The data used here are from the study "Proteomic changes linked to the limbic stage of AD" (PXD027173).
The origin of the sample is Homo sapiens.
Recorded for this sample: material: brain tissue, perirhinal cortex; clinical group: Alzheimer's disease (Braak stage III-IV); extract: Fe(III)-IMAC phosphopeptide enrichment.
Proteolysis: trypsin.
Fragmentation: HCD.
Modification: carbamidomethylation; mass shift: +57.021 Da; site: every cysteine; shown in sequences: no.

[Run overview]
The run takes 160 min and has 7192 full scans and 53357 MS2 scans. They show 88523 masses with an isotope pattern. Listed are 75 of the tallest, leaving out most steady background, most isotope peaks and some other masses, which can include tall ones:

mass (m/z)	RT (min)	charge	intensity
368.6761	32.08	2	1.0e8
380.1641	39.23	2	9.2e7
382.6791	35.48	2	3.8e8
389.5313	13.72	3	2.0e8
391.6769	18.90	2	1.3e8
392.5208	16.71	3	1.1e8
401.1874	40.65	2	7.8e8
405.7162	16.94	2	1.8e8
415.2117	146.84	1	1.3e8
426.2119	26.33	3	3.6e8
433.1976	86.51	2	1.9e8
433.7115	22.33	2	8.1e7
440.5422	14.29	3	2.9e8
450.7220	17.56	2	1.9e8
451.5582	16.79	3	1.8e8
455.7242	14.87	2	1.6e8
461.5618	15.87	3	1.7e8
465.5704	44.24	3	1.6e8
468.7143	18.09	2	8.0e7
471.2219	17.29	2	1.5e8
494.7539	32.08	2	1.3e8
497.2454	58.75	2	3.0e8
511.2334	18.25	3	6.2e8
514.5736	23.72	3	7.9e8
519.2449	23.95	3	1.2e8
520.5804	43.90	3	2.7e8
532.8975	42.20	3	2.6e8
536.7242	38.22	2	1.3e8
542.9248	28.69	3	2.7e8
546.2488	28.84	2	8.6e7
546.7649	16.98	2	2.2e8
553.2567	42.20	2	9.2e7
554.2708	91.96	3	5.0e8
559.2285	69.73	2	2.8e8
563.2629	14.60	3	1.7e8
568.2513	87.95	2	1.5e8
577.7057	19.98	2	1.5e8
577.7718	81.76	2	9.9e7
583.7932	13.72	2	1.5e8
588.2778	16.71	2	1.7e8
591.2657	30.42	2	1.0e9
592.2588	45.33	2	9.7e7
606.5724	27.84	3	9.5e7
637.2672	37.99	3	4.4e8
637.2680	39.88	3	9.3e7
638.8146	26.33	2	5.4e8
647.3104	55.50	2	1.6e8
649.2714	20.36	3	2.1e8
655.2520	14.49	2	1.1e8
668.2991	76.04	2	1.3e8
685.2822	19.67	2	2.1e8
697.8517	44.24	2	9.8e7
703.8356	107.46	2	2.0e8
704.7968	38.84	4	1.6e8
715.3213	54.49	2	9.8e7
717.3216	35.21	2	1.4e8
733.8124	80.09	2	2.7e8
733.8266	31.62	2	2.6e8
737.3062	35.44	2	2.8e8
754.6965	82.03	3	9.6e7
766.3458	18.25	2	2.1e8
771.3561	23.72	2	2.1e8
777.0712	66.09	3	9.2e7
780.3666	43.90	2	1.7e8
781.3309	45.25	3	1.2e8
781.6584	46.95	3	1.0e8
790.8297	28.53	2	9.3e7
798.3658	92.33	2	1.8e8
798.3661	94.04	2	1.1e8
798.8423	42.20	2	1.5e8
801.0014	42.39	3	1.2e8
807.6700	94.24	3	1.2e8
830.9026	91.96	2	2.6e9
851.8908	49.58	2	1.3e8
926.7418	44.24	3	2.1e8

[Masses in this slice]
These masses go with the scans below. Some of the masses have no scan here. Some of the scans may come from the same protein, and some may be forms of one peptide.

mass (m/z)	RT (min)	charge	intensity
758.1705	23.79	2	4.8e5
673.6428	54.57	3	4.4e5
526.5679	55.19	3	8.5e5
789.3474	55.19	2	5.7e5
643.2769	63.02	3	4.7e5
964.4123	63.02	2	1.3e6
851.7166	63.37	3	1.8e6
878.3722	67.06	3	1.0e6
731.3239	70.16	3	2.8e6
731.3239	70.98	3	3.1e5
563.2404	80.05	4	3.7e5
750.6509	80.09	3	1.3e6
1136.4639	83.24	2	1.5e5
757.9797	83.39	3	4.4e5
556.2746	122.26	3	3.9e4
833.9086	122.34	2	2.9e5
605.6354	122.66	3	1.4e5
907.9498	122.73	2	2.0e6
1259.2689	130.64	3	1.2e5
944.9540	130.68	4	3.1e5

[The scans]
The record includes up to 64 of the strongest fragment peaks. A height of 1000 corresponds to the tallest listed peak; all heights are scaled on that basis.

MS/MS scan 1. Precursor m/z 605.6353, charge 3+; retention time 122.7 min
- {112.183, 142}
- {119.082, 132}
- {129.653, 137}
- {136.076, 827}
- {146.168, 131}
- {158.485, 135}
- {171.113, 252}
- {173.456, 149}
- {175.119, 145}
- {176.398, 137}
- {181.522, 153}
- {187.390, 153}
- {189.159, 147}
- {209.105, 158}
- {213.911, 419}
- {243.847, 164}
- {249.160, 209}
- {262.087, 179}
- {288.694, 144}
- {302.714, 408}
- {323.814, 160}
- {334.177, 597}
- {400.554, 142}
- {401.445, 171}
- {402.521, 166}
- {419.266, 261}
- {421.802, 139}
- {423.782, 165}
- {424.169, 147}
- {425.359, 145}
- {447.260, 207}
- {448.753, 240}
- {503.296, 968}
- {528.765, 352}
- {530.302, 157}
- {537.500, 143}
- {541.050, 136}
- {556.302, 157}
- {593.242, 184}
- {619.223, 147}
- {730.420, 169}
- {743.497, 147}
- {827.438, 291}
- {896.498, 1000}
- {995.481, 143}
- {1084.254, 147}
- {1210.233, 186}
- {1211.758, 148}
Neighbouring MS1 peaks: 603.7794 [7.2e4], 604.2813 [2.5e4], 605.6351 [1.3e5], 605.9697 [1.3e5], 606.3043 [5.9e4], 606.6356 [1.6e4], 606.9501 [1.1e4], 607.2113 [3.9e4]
Peak annotations: 175.119 -> y1 | 503.296 -> y5 | 730.420 -> y7 | 171.113 -> b2 | 334.177 -> b3 | 447.260 -> b4 | 896.498 -> y9-H3PO4 | 448.753 -> y9-H3PO4++ | 528.765 -> y10-H3PO4++ | 419.266 -> a4 | 262.087 -> internal TC | 136.076 -> imm. Y
Top hit: LGYILTCPS[Phospho]NLGTGLR
Confidence: 99%
From: Creatine kinase B-type (CKB, P12277) (or a close relative)

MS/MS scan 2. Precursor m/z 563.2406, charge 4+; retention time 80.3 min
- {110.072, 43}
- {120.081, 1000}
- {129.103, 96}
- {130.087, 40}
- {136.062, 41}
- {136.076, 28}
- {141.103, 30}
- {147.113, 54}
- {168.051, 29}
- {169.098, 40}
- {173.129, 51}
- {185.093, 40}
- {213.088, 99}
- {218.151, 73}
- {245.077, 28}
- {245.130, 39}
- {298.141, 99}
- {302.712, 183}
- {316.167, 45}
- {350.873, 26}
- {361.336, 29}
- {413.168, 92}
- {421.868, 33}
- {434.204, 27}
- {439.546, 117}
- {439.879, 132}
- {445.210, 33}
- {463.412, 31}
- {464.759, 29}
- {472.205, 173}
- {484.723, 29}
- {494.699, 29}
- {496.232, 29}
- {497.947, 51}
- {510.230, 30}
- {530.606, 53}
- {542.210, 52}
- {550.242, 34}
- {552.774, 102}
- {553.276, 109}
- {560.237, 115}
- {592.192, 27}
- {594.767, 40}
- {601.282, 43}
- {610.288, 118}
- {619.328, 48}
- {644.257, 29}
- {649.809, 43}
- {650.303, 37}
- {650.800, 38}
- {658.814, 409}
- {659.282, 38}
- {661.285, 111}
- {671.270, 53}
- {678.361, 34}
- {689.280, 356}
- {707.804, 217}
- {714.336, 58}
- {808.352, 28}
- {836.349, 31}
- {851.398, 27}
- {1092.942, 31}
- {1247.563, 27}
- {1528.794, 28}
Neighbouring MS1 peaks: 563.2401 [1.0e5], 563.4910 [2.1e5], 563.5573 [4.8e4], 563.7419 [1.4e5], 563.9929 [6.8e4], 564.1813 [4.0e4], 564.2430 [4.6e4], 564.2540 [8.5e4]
Peak annotations: 147.113 -> y1 | 218.151 -> y2 | 714.336 -> y6 | 851.398 -> y7 | 659.282 -> y11++ | 707.804 -> y12++ | 472.205 -> y12+++ | 245.130 -> b2 | 316.167 -> b3 | 445.210 -> b4 | 560.237 -> b5 | 689.280 -> b6 | 836.349 -> b7 | 129.103 -> y1-H2O | 130.087 -> y1-NH3 | 496.232 -> y9-H3PO4++ | 552.774 -> y10-H3PO4++ | 610.288 -> y11-H3PO4++ | 658.814 -> y12-H3PO4++ | 671.270 -> b6-H2O | 661.285 -> a6 | 808.352 -> a7 | 141.103 -> internal PA-CO | 169.098 -> internal PA | 185.093 -> internal PD-CO | 213.088 -> internal PD | 245.077 -> internal ED | 298.141 -> internal PAE | 413.168 -> internal PAED | 542.210 -> internal PAEDE | 110.072 -> imm. H | 120.081 -> imm. F | 553.276 -> y10-H3PO4++ iso1
Top hit: FPAEDEFPDLS[Phospho]AHNNHMAK
Confidence: 98%
From: Creatine kinase B-type (CKB, P12277)

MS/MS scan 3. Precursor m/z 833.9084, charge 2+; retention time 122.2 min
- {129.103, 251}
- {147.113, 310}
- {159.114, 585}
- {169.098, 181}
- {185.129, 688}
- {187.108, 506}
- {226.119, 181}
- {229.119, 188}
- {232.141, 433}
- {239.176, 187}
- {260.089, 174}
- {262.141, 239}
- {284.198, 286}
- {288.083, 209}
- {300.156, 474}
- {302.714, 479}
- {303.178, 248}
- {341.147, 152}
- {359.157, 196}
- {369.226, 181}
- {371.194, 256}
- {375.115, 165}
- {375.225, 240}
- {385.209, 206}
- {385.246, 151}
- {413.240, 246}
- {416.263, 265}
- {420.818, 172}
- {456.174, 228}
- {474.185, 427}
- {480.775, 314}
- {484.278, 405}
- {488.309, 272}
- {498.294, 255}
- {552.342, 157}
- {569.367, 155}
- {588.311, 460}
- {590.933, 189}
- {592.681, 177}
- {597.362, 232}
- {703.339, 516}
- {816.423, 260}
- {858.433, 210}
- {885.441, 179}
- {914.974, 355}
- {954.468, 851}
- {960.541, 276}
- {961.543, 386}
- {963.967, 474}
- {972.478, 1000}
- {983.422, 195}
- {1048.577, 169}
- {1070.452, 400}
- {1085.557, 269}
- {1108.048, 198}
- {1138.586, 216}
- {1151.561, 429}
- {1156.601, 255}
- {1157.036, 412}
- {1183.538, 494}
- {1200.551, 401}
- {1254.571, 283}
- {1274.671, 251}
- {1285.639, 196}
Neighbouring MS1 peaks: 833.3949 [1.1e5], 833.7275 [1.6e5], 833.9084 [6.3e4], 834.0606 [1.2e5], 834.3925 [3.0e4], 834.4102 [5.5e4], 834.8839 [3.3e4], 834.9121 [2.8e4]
Peak annotations: 232.141 -> y2 | 303.178 -> y3 | 416.263 -> y4 | 588.311 -> y6 | 703.339 -> y7 | 816.423 -> y8 | 983.422 -> y9 | 1070.452 -> y10 | 1183.538 -> y11 | 1254.571 -> y12 | 185.129 -> b2 | 284.198 -> b3 | 413.240 -> b4 | 484.278 -> b5 | 597.362 -> b6 | 885.441 -> y9-H3PO4 | 972.478 -> y10-H3PO4 | 1085.557 -> y11-H3PO4 | 1156.601 -> y12-H3PO4 | 1285.639 -> y13-H3PO4 | 385.246 -> a4 | 569.367 -> a6 | 288.083 -> internal DGD | 300.156 -> internal AVE | 371.194 -> internal AVEA
Top hit: LAVEALSS[Phospho]LDGDLAGR
Confidence: 99%
From: Creatine kinase B-type (CKB, P12277)

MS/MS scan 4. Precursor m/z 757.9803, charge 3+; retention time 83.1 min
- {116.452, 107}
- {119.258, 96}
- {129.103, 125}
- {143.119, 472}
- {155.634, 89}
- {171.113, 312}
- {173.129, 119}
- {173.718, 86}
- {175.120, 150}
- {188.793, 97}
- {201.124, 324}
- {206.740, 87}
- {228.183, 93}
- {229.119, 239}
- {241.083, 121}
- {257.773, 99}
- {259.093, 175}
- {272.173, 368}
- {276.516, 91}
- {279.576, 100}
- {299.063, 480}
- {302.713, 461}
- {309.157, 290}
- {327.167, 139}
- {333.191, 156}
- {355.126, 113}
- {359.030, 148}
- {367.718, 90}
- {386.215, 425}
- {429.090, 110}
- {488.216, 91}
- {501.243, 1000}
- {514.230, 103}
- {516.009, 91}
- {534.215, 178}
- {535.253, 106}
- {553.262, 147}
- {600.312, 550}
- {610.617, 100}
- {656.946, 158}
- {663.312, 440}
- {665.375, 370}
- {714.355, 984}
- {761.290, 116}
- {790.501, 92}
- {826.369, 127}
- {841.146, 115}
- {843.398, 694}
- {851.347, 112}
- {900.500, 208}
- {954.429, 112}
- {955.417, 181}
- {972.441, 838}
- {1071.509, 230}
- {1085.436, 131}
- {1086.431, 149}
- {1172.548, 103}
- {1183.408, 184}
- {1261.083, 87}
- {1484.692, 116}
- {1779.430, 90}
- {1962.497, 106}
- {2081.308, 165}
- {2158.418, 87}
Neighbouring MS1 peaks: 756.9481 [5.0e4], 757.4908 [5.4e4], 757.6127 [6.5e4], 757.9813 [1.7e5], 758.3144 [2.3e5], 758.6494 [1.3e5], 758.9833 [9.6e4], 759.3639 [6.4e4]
Peak annotations: 175.120 -> y1 | 272.173 -> y2 | 386.215 -> y3 | 501.243 -> y4 | 600.312 -> y5 | 714.355 -> y6 | 843.398 -> y7 | 972.441 -> y8 | 1071.509 -> y9 | 1172.548 -> y10 | 171.113 -> b2 | 826.369 -> y7-NH3 | 954.429 -> y8-H2O | 955.417 -> y8-NH3 | 327.167 -> b4-H3PO4 | 553.262 -> b6-H3PO4 | 761.290 -> b7-H2O | 1183.408 -> b11-H2O | 143.119 -> a2 | 173.129 -> internal LS-CO | 201.124 -> internal LS | 229.119 -> internal VE | 241.083 -> internal EE-H2O | 259.093 -> internal EE
Top hit: GLSS[Phospho]PEQS[Phospho]PGTVEENVDNPR
Confidence: 80%
Other contenders: GLS[Phospho]SPEQS[Phospho]PGTVEENVDNPR (prob. 15%)
From: Ras-specific guanine nucleotide-releasing factor 2 (RASGRF2, O14827)

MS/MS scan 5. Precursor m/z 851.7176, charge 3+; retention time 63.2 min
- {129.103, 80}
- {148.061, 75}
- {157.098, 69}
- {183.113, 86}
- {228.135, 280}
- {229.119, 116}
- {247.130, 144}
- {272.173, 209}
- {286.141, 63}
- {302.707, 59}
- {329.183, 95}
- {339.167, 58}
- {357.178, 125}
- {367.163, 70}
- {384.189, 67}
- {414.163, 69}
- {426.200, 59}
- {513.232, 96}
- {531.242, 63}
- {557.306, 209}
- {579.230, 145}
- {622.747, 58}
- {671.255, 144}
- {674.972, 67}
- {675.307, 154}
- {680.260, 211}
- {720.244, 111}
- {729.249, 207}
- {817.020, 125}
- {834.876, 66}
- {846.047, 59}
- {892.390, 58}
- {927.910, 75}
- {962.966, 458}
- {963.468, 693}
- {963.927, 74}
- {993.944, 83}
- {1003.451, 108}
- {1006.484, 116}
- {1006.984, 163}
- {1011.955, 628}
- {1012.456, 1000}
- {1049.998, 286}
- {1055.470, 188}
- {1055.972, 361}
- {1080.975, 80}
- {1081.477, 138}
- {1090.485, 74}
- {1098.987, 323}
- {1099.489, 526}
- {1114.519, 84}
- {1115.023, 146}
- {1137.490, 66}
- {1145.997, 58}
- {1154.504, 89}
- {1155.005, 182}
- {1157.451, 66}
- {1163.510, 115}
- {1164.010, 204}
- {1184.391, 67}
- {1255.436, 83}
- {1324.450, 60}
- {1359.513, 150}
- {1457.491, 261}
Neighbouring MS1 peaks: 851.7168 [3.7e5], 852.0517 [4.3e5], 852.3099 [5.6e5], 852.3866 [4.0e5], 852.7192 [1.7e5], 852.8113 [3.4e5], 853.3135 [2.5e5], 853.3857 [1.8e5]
Peak annotations: 272.173 -> y2 | 557.306 -> y5 | 1137.490 -> y9 | 834.876 -> y14++ | 892.390 -> y15++ | 927.910 -> y16++ | 1011.955 -> y18++ | 1055.470 -> y19++ | 1098.987 -> y20++ | 1163.510 -> y21++ | 228.135 -> b3 | 357.178 -> b4 | 531.242 -> b6 | 962.966 -> y18-H3PO4++ | 1006.484 -> y19-H3PO4++ | 1049.998 -> y20-H3PO4++ | 1114.519 -> y21-H3PO4++ | 1154.504 -> y21-H2O++ | 1155.005 -> y21-NH3++ | 339.167 -> b4-H2O | 426.200 -> b5-H2O | 513.232 -> b6-H2O | 329.183 -> a4 | 846.047 -> precursor-NH3+++ | 286.141 -> internal GVE | 963.468 -> y18-H3PO4++ iso1 | 1006.984 -> y19-H3PO4++ iso1 | 1012.456 -> y18++ iso1 | 1055.972 -> y19++ iso1 | 1099.489 -> y20++ iso1 | 1115.023 -> y21-H3PO4++ iso1 | 1164.010 -> y21++ iso1
Top hit: AGVESSPAADTTELSPCRS[Phospho]PSTPR
Confidence: 75%
Other contenders: AGVESSPAADTTELS[Phospho]PCRSPSTPR (prob. 10%); other (prob. 15%)
From: Ras-specific guanine nucleotide-releasing factor 2 (RASGRF2, O14827)

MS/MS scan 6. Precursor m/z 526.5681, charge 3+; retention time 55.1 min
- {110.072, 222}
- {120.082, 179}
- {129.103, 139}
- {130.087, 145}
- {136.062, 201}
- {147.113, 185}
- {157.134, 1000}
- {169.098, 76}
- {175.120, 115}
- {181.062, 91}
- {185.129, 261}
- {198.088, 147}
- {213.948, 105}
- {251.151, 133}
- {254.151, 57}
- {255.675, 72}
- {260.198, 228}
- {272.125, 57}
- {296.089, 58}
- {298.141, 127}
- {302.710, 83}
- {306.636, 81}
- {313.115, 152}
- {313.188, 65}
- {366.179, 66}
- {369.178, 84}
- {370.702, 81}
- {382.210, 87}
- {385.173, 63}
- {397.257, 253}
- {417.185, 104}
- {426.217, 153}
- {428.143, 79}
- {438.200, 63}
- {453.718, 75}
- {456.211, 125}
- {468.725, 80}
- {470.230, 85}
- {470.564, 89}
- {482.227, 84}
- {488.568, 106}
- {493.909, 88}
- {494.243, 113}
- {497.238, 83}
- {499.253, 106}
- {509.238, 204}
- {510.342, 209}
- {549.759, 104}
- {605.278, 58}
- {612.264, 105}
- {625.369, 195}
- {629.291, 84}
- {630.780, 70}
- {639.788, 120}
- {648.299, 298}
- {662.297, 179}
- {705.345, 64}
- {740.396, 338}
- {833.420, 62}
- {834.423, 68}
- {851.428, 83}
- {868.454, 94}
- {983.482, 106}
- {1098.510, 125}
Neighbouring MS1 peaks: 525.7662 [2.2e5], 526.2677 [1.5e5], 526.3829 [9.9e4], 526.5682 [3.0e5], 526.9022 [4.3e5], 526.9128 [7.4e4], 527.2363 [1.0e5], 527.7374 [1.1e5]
Peak annotations: 147.113 -> y1 | 260.198 -> y2 | 397.257 -> y3 | 510.342 -> y4 | 255.675 -> y4++ | 625.369 -> y5 | 313.188 -> y5++ | 740.396 -> y6 | 370.702 -> y6++ | 868.454 -> y7 | 983.482 -> y8 | 1098.510 -> y9 | 549.759 -> y9++ | 185.129 -> b2 | 129.103 -> y1-H2O | 130.087 -> y1-NH3 | 851.428 -> y7-NH3 | 426.217 -> y7-NH3++ | 605.278 -> y10-NH3++ | 648.299 -> y11-H3PO4++ | 254.151 -> b3-H3PO4 | 382.210 -> b4-H3PO4 | 497.238 -> b5-H3PO4 | 612.264 -> b6-H3PO4 | 157.134 -> a2 | 493.909 -> precursor-H3PO4+++ | 251.151 -> internal IH | 366.179 -> internal DIH | 110.072 -> imm. H | 494.243 -> precursor-H3PO4+++ iso1
Top hit: ALS[Phospho]QDDQDDIHLK
Confidence: 99%
From: Ras-specific guanine nucleotide-releasing factor 2 (RASGRF2, O14827)

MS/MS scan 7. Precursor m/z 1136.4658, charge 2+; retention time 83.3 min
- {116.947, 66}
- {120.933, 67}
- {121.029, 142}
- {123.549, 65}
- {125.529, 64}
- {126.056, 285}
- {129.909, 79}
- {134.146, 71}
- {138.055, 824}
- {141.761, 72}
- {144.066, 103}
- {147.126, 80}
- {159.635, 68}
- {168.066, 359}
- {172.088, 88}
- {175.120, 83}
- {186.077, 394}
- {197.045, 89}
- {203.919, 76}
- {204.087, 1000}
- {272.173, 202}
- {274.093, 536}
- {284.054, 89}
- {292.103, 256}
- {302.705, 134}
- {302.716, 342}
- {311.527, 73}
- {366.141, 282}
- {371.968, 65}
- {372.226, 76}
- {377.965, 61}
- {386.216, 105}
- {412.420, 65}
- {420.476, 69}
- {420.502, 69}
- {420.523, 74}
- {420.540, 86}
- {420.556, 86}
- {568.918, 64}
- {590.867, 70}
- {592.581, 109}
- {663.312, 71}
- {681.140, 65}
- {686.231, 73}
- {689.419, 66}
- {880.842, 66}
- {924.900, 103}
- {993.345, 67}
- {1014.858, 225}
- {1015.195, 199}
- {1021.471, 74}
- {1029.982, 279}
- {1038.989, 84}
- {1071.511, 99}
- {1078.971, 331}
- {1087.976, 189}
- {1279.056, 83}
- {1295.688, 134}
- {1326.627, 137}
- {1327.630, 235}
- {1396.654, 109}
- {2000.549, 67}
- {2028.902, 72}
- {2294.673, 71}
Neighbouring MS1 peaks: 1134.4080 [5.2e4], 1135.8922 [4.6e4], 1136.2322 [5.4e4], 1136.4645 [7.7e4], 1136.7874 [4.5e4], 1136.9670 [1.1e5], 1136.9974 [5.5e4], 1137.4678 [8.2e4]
Peak annotations: 175.120 -> y1 | 272.173 -> y2 | 386.216 -> y3 | 1071.511 -> y9 | 1326.627 -> y12
Top hit: GLSS[Phospho]PEQS[Phospho]PGTVEENVDNPR
Confidence: 70%
Other contenders: GLS[Phospho]SPEQS[Phospho]PGTVEENVDNPR (prob. 15%); other (prob. 15%)
From: Ras-specific guanine nucleotide-releasing factor 2 (RASGRF2, O14827)

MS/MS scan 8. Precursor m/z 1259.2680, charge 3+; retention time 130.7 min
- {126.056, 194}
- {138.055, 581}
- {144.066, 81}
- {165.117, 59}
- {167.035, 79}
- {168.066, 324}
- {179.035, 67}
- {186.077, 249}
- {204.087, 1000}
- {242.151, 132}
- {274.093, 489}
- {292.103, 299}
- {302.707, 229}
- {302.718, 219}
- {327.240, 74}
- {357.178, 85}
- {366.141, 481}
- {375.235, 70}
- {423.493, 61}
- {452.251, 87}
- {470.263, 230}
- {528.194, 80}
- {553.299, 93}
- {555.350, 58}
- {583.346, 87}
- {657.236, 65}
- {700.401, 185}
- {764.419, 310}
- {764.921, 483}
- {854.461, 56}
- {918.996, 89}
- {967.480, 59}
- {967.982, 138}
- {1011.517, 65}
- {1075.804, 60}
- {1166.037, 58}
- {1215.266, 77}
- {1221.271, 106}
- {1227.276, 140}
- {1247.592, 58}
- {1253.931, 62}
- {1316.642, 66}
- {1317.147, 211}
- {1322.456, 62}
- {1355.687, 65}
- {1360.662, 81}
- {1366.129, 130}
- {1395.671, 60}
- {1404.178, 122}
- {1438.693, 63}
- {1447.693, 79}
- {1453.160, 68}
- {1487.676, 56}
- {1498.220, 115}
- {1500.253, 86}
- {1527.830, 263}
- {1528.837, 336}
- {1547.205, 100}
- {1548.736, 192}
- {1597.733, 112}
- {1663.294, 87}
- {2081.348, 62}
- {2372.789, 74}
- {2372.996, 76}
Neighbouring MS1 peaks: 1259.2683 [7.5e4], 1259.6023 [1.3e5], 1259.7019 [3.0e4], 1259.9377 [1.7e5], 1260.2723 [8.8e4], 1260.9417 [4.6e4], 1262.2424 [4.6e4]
Peak annotations: 375.235 -> y3 | 700.401 -> y6 | 1527.830 -> y14 | 764.419 -> y14++ | 967.480 -> y18++ | 242.151 -> b3 | 470.263 -> b5 | 583.346 -> b6 | 1316.642 -> y25-H3PO4++ | 1487.676 -> y28-NH3++ | 452.251 -> b5-H2O | 854.461 -> b9-H2O | 555.350 -> a6 | 764.921 -> y14++ iso1 | 1528.837 -> y14 iso1
Top hit: IGALDLTTSSSPTTTTQS[Phospho]PAAS[Phospho]PPPHTGQIPLDLSR
Confidence: 30%
Other contenders: IGALDLTTSSS[Phospho]PTTTTQSPAAS[Phospho]PPPHTGQIPLDLSR (prob. 5%); other (prob. 65%)
From: Ras-specific guanine nucleotide-releasing factor 2 (RASGRF2, O14827), if the peptide is right

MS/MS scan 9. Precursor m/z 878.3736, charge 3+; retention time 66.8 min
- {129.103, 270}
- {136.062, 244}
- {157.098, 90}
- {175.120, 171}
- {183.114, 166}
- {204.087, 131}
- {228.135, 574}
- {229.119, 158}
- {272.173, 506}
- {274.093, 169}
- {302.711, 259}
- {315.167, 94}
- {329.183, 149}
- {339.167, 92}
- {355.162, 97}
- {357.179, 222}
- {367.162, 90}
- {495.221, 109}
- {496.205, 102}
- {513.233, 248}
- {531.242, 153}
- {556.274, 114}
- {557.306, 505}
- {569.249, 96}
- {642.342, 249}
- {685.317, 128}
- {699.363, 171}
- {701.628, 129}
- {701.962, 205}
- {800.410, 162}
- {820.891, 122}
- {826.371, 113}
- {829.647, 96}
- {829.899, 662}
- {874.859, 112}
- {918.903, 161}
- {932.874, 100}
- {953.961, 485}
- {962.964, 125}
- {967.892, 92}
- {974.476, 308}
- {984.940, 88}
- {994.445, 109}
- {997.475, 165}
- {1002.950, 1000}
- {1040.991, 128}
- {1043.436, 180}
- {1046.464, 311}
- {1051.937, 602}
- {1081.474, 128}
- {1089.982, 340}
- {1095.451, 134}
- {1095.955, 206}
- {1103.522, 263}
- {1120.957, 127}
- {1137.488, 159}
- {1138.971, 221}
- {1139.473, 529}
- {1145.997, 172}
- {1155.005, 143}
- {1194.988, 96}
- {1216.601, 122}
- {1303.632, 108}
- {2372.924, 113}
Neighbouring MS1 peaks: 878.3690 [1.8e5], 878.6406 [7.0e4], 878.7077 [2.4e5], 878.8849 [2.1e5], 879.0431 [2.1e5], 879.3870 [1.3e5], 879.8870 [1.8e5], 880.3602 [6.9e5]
Peak annotations: 175.120 -> y1 | 272.173 -> y2 | 557.306 -> y5 | 1137.488 -> y9 | 569.249 -> y9++ | 874.859 -> y14++ | 967.892 -> y16++ | 1051.937 -> y18++ | 1095.451 -> y19++ | 1138.971 -> y20++ | 228.135 -> b3 | 357.179 -> b4 | 531.242 -> b6 | 918.903 -> y16-H3PO4++ | 1002.950 -> y18-H3PO4++ | 1046.464 -> y19-H3PO4++ | 1089.982 -> y20-H3PO4++ | 1194.988 -> y21-NH3++ | 339.167 -> b4-H2O | 513.233 -> b6-H2O | 329.183 -> a4 | 129.103 -> internal GV-CO | 157.098 -> internal GV | 229.119 -> internal VE | 355.162 -> internal PAAD | 1095.955 -> y19++ iso1 | 1139.473 -> y20++ iso1
Top hit: AGVESSPAADTTELS[Phospho]PCRS[Phospho]PSTPR
Confidence: 80%
Other contenders: other (prob. 20%)
From: Ras-specific guanine nucleotide-releasing factor 2 (RASGRF2, O14827), if the peptide is right

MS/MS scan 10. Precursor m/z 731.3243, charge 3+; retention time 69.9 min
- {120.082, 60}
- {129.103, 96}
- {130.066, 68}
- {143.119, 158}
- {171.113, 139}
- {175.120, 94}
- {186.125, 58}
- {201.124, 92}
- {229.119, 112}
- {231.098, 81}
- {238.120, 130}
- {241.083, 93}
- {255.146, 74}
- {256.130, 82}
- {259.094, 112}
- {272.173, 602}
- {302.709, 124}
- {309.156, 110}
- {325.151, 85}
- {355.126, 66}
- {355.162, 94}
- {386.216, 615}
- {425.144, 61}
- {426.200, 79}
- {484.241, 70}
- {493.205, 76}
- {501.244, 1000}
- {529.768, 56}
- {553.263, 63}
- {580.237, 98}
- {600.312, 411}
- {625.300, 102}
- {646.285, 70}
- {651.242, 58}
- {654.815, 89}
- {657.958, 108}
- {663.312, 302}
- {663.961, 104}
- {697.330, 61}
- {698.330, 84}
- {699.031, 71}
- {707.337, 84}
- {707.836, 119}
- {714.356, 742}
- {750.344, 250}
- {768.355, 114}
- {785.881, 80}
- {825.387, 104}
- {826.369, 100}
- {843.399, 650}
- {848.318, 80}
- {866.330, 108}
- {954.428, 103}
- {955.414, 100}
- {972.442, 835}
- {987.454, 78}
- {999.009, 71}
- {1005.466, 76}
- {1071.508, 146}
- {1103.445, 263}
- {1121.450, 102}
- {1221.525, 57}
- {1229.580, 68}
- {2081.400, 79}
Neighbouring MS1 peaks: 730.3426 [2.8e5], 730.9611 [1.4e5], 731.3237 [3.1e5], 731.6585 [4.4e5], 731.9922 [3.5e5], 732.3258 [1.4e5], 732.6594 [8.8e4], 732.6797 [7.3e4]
Peak annotations: 175.120 -> y1 | 272.173 -> y2 | 386.216 -> y3 | 501.244 -> y4 | 600.312 -> y5 | 714.356 -> y6 | 843.399 -> y7 | 972.442 -> y8 | 1071.508 -> y9 | 1229.580 -> y11 | 707.337 -> y13++ | 171.113 -> b2 | 425.144 -> b4 | 651.242 -> b6 | 866.330 -> b8 | 1121.450 -> b11 | 255.146 -> y2-NH3 | 697.330 -> y6-NH3 | 825.387 -> y7-H2O | 826.369 -> y7-NH3 | 954.428 -> y8-H2O | 955.414 -> y8-NH3 | 654.815 -> y12-H2O++ | 698.330 -> y13-H2O++ | 553.263 -> b6-H3PO4 | 768.355 -> b8-H3PO4 | 848.318 -> b8-H2O | 1103.445 -> b11-H2O | 143.119 -> a2 | 201.124 -> internal LS | 229.119 -> internal VE | 231.098 -> internal EE-CO | 238.120 -> internal PGT-H2O | 241.083 -> internal EE-H2O | 256.130 -> internal PGT | 259.094 -> internal EE | 355.162 -> internal PEQ | 426.200 -> internal VDNP | 484.241 -> internal PGTVE | 707.836 -> y13++ iso1
Top hit: GLSS[Phospho]PEQSPGTVEENVDNPR
Confidence: 75%
Other contenders: GLS[Phospho]SPEQSPGTVEENVDNPR (prob. 20%)
From: Ras-specific guanine nucleotide-releasing factor 2 (RASGRF2, O14827)

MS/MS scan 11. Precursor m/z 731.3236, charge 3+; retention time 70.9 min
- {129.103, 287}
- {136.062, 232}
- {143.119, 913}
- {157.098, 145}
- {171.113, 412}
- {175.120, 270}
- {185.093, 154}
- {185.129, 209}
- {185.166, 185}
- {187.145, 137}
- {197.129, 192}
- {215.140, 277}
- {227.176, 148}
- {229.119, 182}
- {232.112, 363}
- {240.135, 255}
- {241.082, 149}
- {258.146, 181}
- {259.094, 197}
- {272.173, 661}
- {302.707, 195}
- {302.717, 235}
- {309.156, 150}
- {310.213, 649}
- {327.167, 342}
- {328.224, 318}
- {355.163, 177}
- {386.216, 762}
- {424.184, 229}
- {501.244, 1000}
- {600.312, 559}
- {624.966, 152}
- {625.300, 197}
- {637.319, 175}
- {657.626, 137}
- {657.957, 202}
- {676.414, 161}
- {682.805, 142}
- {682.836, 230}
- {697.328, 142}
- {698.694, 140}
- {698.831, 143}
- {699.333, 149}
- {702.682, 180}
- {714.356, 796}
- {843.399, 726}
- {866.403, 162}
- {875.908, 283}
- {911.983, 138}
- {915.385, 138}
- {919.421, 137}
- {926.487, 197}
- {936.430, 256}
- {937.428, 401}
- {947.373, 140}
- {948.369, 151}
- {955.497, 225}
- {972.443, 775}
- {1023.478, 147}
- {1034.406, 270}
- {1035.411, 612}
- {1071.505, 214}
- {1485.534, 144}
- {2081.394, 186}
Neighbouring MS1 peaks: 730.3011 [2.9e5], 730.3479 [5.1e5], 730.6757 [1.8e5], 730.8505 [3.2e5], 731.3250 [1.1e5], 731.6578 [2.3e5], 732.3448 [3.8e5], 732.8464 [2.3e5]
Peak annotations: 175.120 -> y1 | 272.173 -> y2 | 386.216 -> y3 | 501.244 -> y4 | 600.312 -> y5 | 714.356 -> y6 | 843.399 -> y7 | 972.443 -> y8 | 1071.505 -> y9 | 171.113 -> b2 | 258.146 -> b3 | 699.333 -> b7 | 697.328 -> y6-NH3 | 915.385 -> y16-H2O++ | 240.135 -> b3-H2O | 327.167 -> b4-H2O | 1023.478 -> b11-H3PO4 | 143.119 -> a2 | 157.098 -> internal SP-CO | 185.093 -> internal SP | 229.119 -> internal VE | 241.082 -> internal EE-H2O | 259.094 -> internal EE | 355.163 -> internal PEQ
Top hit: GLSSPEQS[Phospho]PGTVEENVDNPR
Confidence: 95%
From: Ras-specific guanine nucleotide-releasing factor 2 (RASGRF2, O14827)

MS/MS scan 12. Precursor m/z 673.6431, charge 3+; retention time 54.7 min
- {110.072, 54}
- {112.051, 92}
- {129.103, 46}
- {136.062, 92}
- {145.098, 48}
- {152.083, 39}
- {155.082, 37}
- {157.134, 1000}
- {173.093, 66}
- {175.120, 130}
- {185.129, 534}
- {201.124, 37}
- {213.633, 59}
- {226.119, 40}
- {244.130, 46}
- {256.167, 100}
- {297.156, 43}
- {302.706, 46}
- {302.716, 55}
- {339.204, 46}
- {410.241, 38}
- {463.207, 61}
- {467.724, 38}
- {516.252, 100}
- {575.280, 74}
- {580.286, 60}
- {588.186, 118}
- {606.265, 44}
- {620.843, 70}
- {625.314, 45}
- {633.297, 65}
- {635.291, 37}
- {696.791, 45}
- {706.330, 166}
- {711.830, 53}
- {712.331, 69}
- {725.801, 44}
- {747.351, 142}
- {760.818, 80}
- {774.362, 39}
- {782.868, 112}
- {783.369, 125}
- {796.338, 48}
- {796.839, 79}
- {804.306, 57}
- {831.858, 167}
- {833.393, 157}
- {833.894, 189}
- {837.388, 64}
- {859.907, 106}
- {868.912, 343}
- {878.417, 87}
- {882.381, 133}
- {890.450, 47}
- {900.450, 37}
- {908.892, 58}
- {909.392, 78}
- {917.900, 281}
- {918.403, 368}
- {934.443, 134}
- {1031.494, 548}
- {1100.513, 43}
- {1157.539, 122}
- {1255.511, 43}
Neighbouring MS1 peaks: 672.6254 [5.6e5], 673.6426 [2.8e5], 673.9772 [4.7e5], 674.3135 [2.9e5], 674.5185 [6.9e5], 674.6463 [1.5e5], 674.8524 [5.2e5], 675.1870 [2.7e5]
Peak annotations: 175.120 -> y1 | 633.297 -> y5 | 837.388 -> y7 | 934.443 -> y8 | 467.724 -> y8++ | 1031.494 -> y9 | 516.252 -> y9++ | 1255.511 -> y11 | 696.791 -> y12++ | 760.818 -> y14++ | 796.338 -> y15++ | 831.858 -> y16++ | 882.381 -> y17++ | 917.900 -> y18++ | 185.129 -> b2 | 256.167 -> b3 | 1100.513 -> y10-H3PO4 | 1157.539 -> y11-H3PO4 | 711.830 -> y14-H3PO4++ | 747.351 -> y15-H3PO4++ | 782.868 -> y16-H3PO4++ | 833.393 -> y17-H3PO4++ | 868.912 -> y18-H3PO4++ | 908.892 -> y18-H2O++ | 909.392 -> y18-NH3++ | 339.204 -> b4-H2O | 410.241 -> b5-H2O | 890.450 -> b11-H3PO4 | 157.134 -> a2 | 145.098 -> internal AT-CO | 155.082 -> internal PG | 173.093 -> internal AT | 226.119 -> internal ATA-H2O | 244.130 -> internal ATA | 110.072 -> imm. H | 712.331 -> y14-H3PO4++ iso1 | 783.369 -> y16-H3PO4++ iso1 | 796.839 -> y15++ iso1 | 833.894 -> y17-H3PO4++ iso1 | 918.403 -> y18++ iso1
Top hit: AIATAAAGHGS[Phospho]PPGFNNTER
Confidence: 99%
From: Ras-specific guanine nucleotide-releasing factor 2 (RASGRF2, O14827)

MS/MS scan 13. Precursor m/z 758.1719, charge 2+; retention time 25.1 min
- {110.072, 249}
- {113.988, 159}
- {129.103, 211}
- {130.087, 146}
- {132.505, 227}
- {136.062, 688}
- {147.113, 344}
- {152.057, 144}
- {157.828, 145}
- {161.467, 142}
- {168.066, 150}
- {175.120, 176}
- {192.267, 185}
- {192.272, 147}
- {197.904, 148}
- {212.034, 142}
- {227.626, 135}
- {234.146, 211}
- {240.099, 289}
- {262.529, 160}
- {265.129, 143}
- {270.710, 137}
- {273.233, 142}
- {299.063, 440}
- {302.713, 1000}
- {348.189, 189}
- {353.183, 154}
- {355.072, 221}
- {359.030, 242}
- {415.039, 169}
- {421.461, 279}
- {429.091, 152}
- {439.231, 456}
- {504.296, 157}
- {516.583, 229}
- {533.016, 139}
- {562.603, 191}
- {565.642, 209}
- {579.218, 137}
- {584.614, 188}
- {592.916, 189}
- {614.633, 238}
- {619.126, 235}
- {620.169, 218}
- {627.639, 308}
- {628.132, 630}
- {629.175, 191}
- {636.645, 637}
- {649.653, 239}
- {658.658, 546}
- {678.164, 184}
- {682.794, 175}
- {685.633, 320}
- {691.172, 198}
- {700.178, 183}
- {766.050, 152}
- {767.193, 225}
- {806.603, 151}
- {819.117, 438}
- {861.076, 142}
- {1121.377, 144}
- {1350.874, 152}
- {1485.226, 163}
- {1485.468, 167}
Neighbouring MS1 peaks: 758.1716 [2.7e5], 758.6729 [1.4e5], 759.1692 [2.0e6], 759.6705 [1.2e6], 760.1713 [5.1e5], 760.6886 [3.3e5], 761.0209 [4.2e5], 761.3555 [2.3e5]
Peak annotations: none made
Top hit: no peptide assigned

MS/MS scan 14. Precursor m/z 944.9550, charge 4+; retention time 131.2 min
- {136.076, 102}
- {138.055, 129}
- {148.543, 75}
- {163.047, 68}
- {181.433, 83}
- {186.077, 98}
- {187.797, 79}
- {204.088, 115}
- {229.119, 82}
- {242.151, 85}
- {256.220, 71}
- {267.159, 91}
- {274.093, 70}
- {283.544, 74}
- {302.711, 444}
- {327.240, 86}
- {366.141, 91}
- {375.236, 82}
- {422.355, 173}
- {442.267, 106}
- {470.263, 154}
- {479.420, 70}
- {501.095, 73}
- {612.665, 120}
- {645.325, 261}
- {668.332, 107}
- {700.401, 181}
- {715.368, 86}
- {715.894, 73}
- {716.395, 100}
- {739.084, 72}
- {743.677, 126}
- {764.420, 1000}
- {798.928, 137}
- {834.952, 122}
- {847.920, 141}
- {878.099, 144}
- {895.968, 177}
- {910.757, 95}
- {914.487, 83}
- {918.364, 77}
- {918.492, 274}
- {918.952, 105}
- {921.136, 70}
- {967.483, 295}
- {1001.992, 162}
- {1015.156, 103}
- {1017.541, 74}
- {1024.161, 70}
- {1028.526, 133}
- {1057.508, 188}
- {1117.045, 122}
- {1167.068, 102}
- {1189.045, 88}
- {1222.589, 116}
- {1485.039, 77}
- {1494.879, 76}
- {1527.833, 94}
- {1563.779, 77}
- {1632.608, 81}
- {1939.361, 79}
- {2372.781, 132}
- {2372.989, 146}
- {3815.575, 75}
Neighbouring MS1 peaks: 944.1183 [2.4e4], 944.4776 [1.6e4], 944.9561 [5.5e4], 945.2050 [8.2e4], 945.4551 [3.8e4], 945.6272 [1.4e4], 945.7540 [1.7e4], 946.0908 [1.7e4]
Peak annotations: 375.236 -> y3 | 700.401 -> y6 | 715.894 -> y13++ | 1527.833 -> y14 | 764.420 -> y14++ | 847.920 -> y15++ | 918.952 -> y17++ | 967.483 -> y18++ | 645.325 -> y18+++ | 743.677 -> y20+++ | 910.757 -> y25+++ | 242.151 -> b3 | 470.263 -> b5 | 798.928 -> y15-H3PO4++ | 918.492 -> y18-H3PO4++ | 1001.992 -> y19-H3PO4++ | 1167.068 -> y22-H3PO4++ | 1028.526 -> b11-H2O | 442.267 -> a5 | 229.119 -> internal LD | 716.395 -> y13++ iso1
Top hit: IGALDLTTSSSPTTTTQS[Phospho]PAAS[Phospho]PPPHTGQIPLDLSR selected as M+1
Confidence: 85%
Other contenders: other (prob. 15%)
From: Ras-specific guanine nucleotide-releasing factor 2 (RASGRF2, O14827)

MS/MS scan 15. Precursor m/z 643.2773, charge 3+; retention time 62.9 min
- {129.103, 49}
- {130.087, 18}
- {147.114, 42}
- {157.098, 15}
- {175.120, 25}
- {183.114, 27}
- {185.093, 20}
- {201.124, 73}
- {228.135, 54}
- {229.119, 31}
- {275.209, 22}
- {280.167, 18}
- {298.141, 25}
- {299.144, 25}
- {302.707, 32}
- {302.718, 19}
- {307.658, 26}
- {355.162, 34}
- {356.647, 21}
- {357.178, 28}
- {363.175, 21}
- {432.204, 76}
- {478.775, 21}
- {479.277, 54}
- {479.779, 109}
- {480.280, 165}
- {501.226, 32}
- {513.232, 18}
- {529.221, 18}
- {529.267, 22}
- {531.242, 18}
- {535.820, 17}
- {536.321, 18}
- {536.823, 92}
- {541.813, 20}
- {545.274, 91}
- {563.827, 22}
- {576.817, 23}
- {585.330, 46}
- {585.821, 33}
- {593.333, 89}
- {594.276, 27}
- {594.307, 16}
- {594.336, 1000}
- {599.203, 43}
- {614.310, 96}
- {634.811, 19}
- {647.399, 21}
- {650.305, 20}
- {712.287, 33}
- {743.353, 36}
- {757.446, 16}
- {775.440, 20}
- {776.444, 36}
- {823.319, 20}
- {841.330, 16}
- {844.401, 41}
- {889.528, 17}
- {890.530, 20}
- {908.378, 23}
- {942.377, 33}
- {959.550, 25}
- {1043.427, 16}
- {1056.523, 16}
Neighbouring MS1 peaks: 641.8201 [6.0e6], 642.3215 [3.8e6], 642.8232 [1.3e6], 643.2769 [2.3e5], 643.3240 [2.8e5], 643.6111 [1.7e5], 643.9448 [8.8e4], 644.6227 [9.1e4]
Peak annotations: 175.120 -> y1 | 432.204 -> y3 | 599.203 -> y4 | 712.287 -> y5 | 356.647 -> y5++ | 841.330 -> y6 | 942.377 -> y7 | 1043.427 -> y8 | 228.135 -> b3 | 357.178 -> b4 | 531.242 -> b6 | 501.226 -> y4-H3PO4 | 614.310 -> y5-H3PO4 | 307.658 -> y5-H3PO4++ | 743.353 -> y6-H3PO4 | 823.319 -> y6-H2O | 844.401 -> y7-H3PO4 | 650.305 -> y12-H3PO4++ | 513.232 -> b6-H2O | 355.162 -> internal PAAD
Top hit: AGVESSPAADTTELS[Phospho]PCR
Confidence: 99%
From: Ras-specific guanine nucleotide-releasing factor 2 (RASGRF2, O14827)

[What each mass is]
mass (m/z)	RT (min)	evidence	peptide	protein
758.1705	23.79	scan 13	unlabelled	-
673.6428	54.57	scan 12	AIATAAAGHGS[Phospho]PPGFNNTER	RASGRF2
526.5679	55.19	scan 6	ALS[Phospho]QDDQDDIHLK	RASGRF2
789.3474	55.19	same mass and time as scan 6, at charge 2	ALS[Phospho]QDDQDDIHLK	RASGRF2
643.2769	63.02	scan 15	AGVESSPAADTTELS[Phospho]PCR	RASGRF2
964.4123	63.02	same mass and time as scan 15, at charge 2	AGVESSPAADTTELS[Phospho]PCR	RASGRF2
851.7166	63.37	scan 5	AGVESSPAADTTELSPCRS[Phospho]PSTPR (site uncertain)	RASGRF2
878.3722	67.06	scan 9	AGVESSPAADTTELS[Phospho]PCRS[Phospho]PSTPR (uncertain)	RASGRF2, if the peptide is right
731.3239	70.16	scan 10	GLSS[Phospho]PEQSPGTVEENVDNPR (site uncertain)	RASGRF2
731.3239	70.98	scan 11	GLSSPEQS[Phospho]PGTVEENVDNPR	RASGRF2
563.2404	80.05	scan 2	FPAEDEFPDLS[Phospho]AHNNHMAK	CKB
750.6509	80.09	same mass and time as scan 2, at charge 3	FPAEDEFPDLS[Phospho]AHNNHMAK	CKB
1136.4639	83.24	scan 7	GLSS[Phospho]PEQS[Phospho]PGTVEENVDNPR (site uncertain)	RASGRF2
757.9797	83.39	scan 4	GLSS[Phospho]PEQS[Phospho]PGTVEENVDNPR (site uncertain)	RASGRF2
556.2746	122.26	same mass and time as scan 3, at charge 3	LAVEALSS[Phospho]LDGDLAGR	CKB
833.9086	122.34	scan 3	LAVEALSS[Phospho]LDGDLAGR	CKB
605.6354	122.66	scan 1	LGYILTCPS[Phospho]NLGTGLR	CKB (or a close relative)
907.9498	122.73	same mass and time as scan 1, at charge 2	LGYILTCPS[Phospho]NLGTGLR	CKB (or a close relative)
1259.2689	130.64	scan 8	IGALDLTTSSSPTTTTQS[Phospho]PAAS[Phospho]PPPHTGQIPLDLSR (only a guess)	RASGRF2, if the peptide is right
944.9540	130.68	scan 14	IGALDLTTSSSPTTTTQS[Phospho]PAAS[Phospho]PPPHTGQIPLDLSR selected as M+1	RASGRF2

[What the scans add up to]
- Scans 1, 2 and 3: 3 peptides of Creatine kinase B-type (CKB, P12277). These scans cover residues 14-32, 157-172 and 277-292 of its 381 residues. 1 of the peptides could also come from a close relative.
- Scans 4, 5, 6, 7, 10, 11, 12, 14 and 15: 6 peptides of Ras-specific guanine nucleotide-releasing factor 2 (RASGRF2, O14827). These scans cover residues 755-810, 834-857, 883-902 and 970-982 of its 1237 residues. Scans 8 and 9 may belong here too.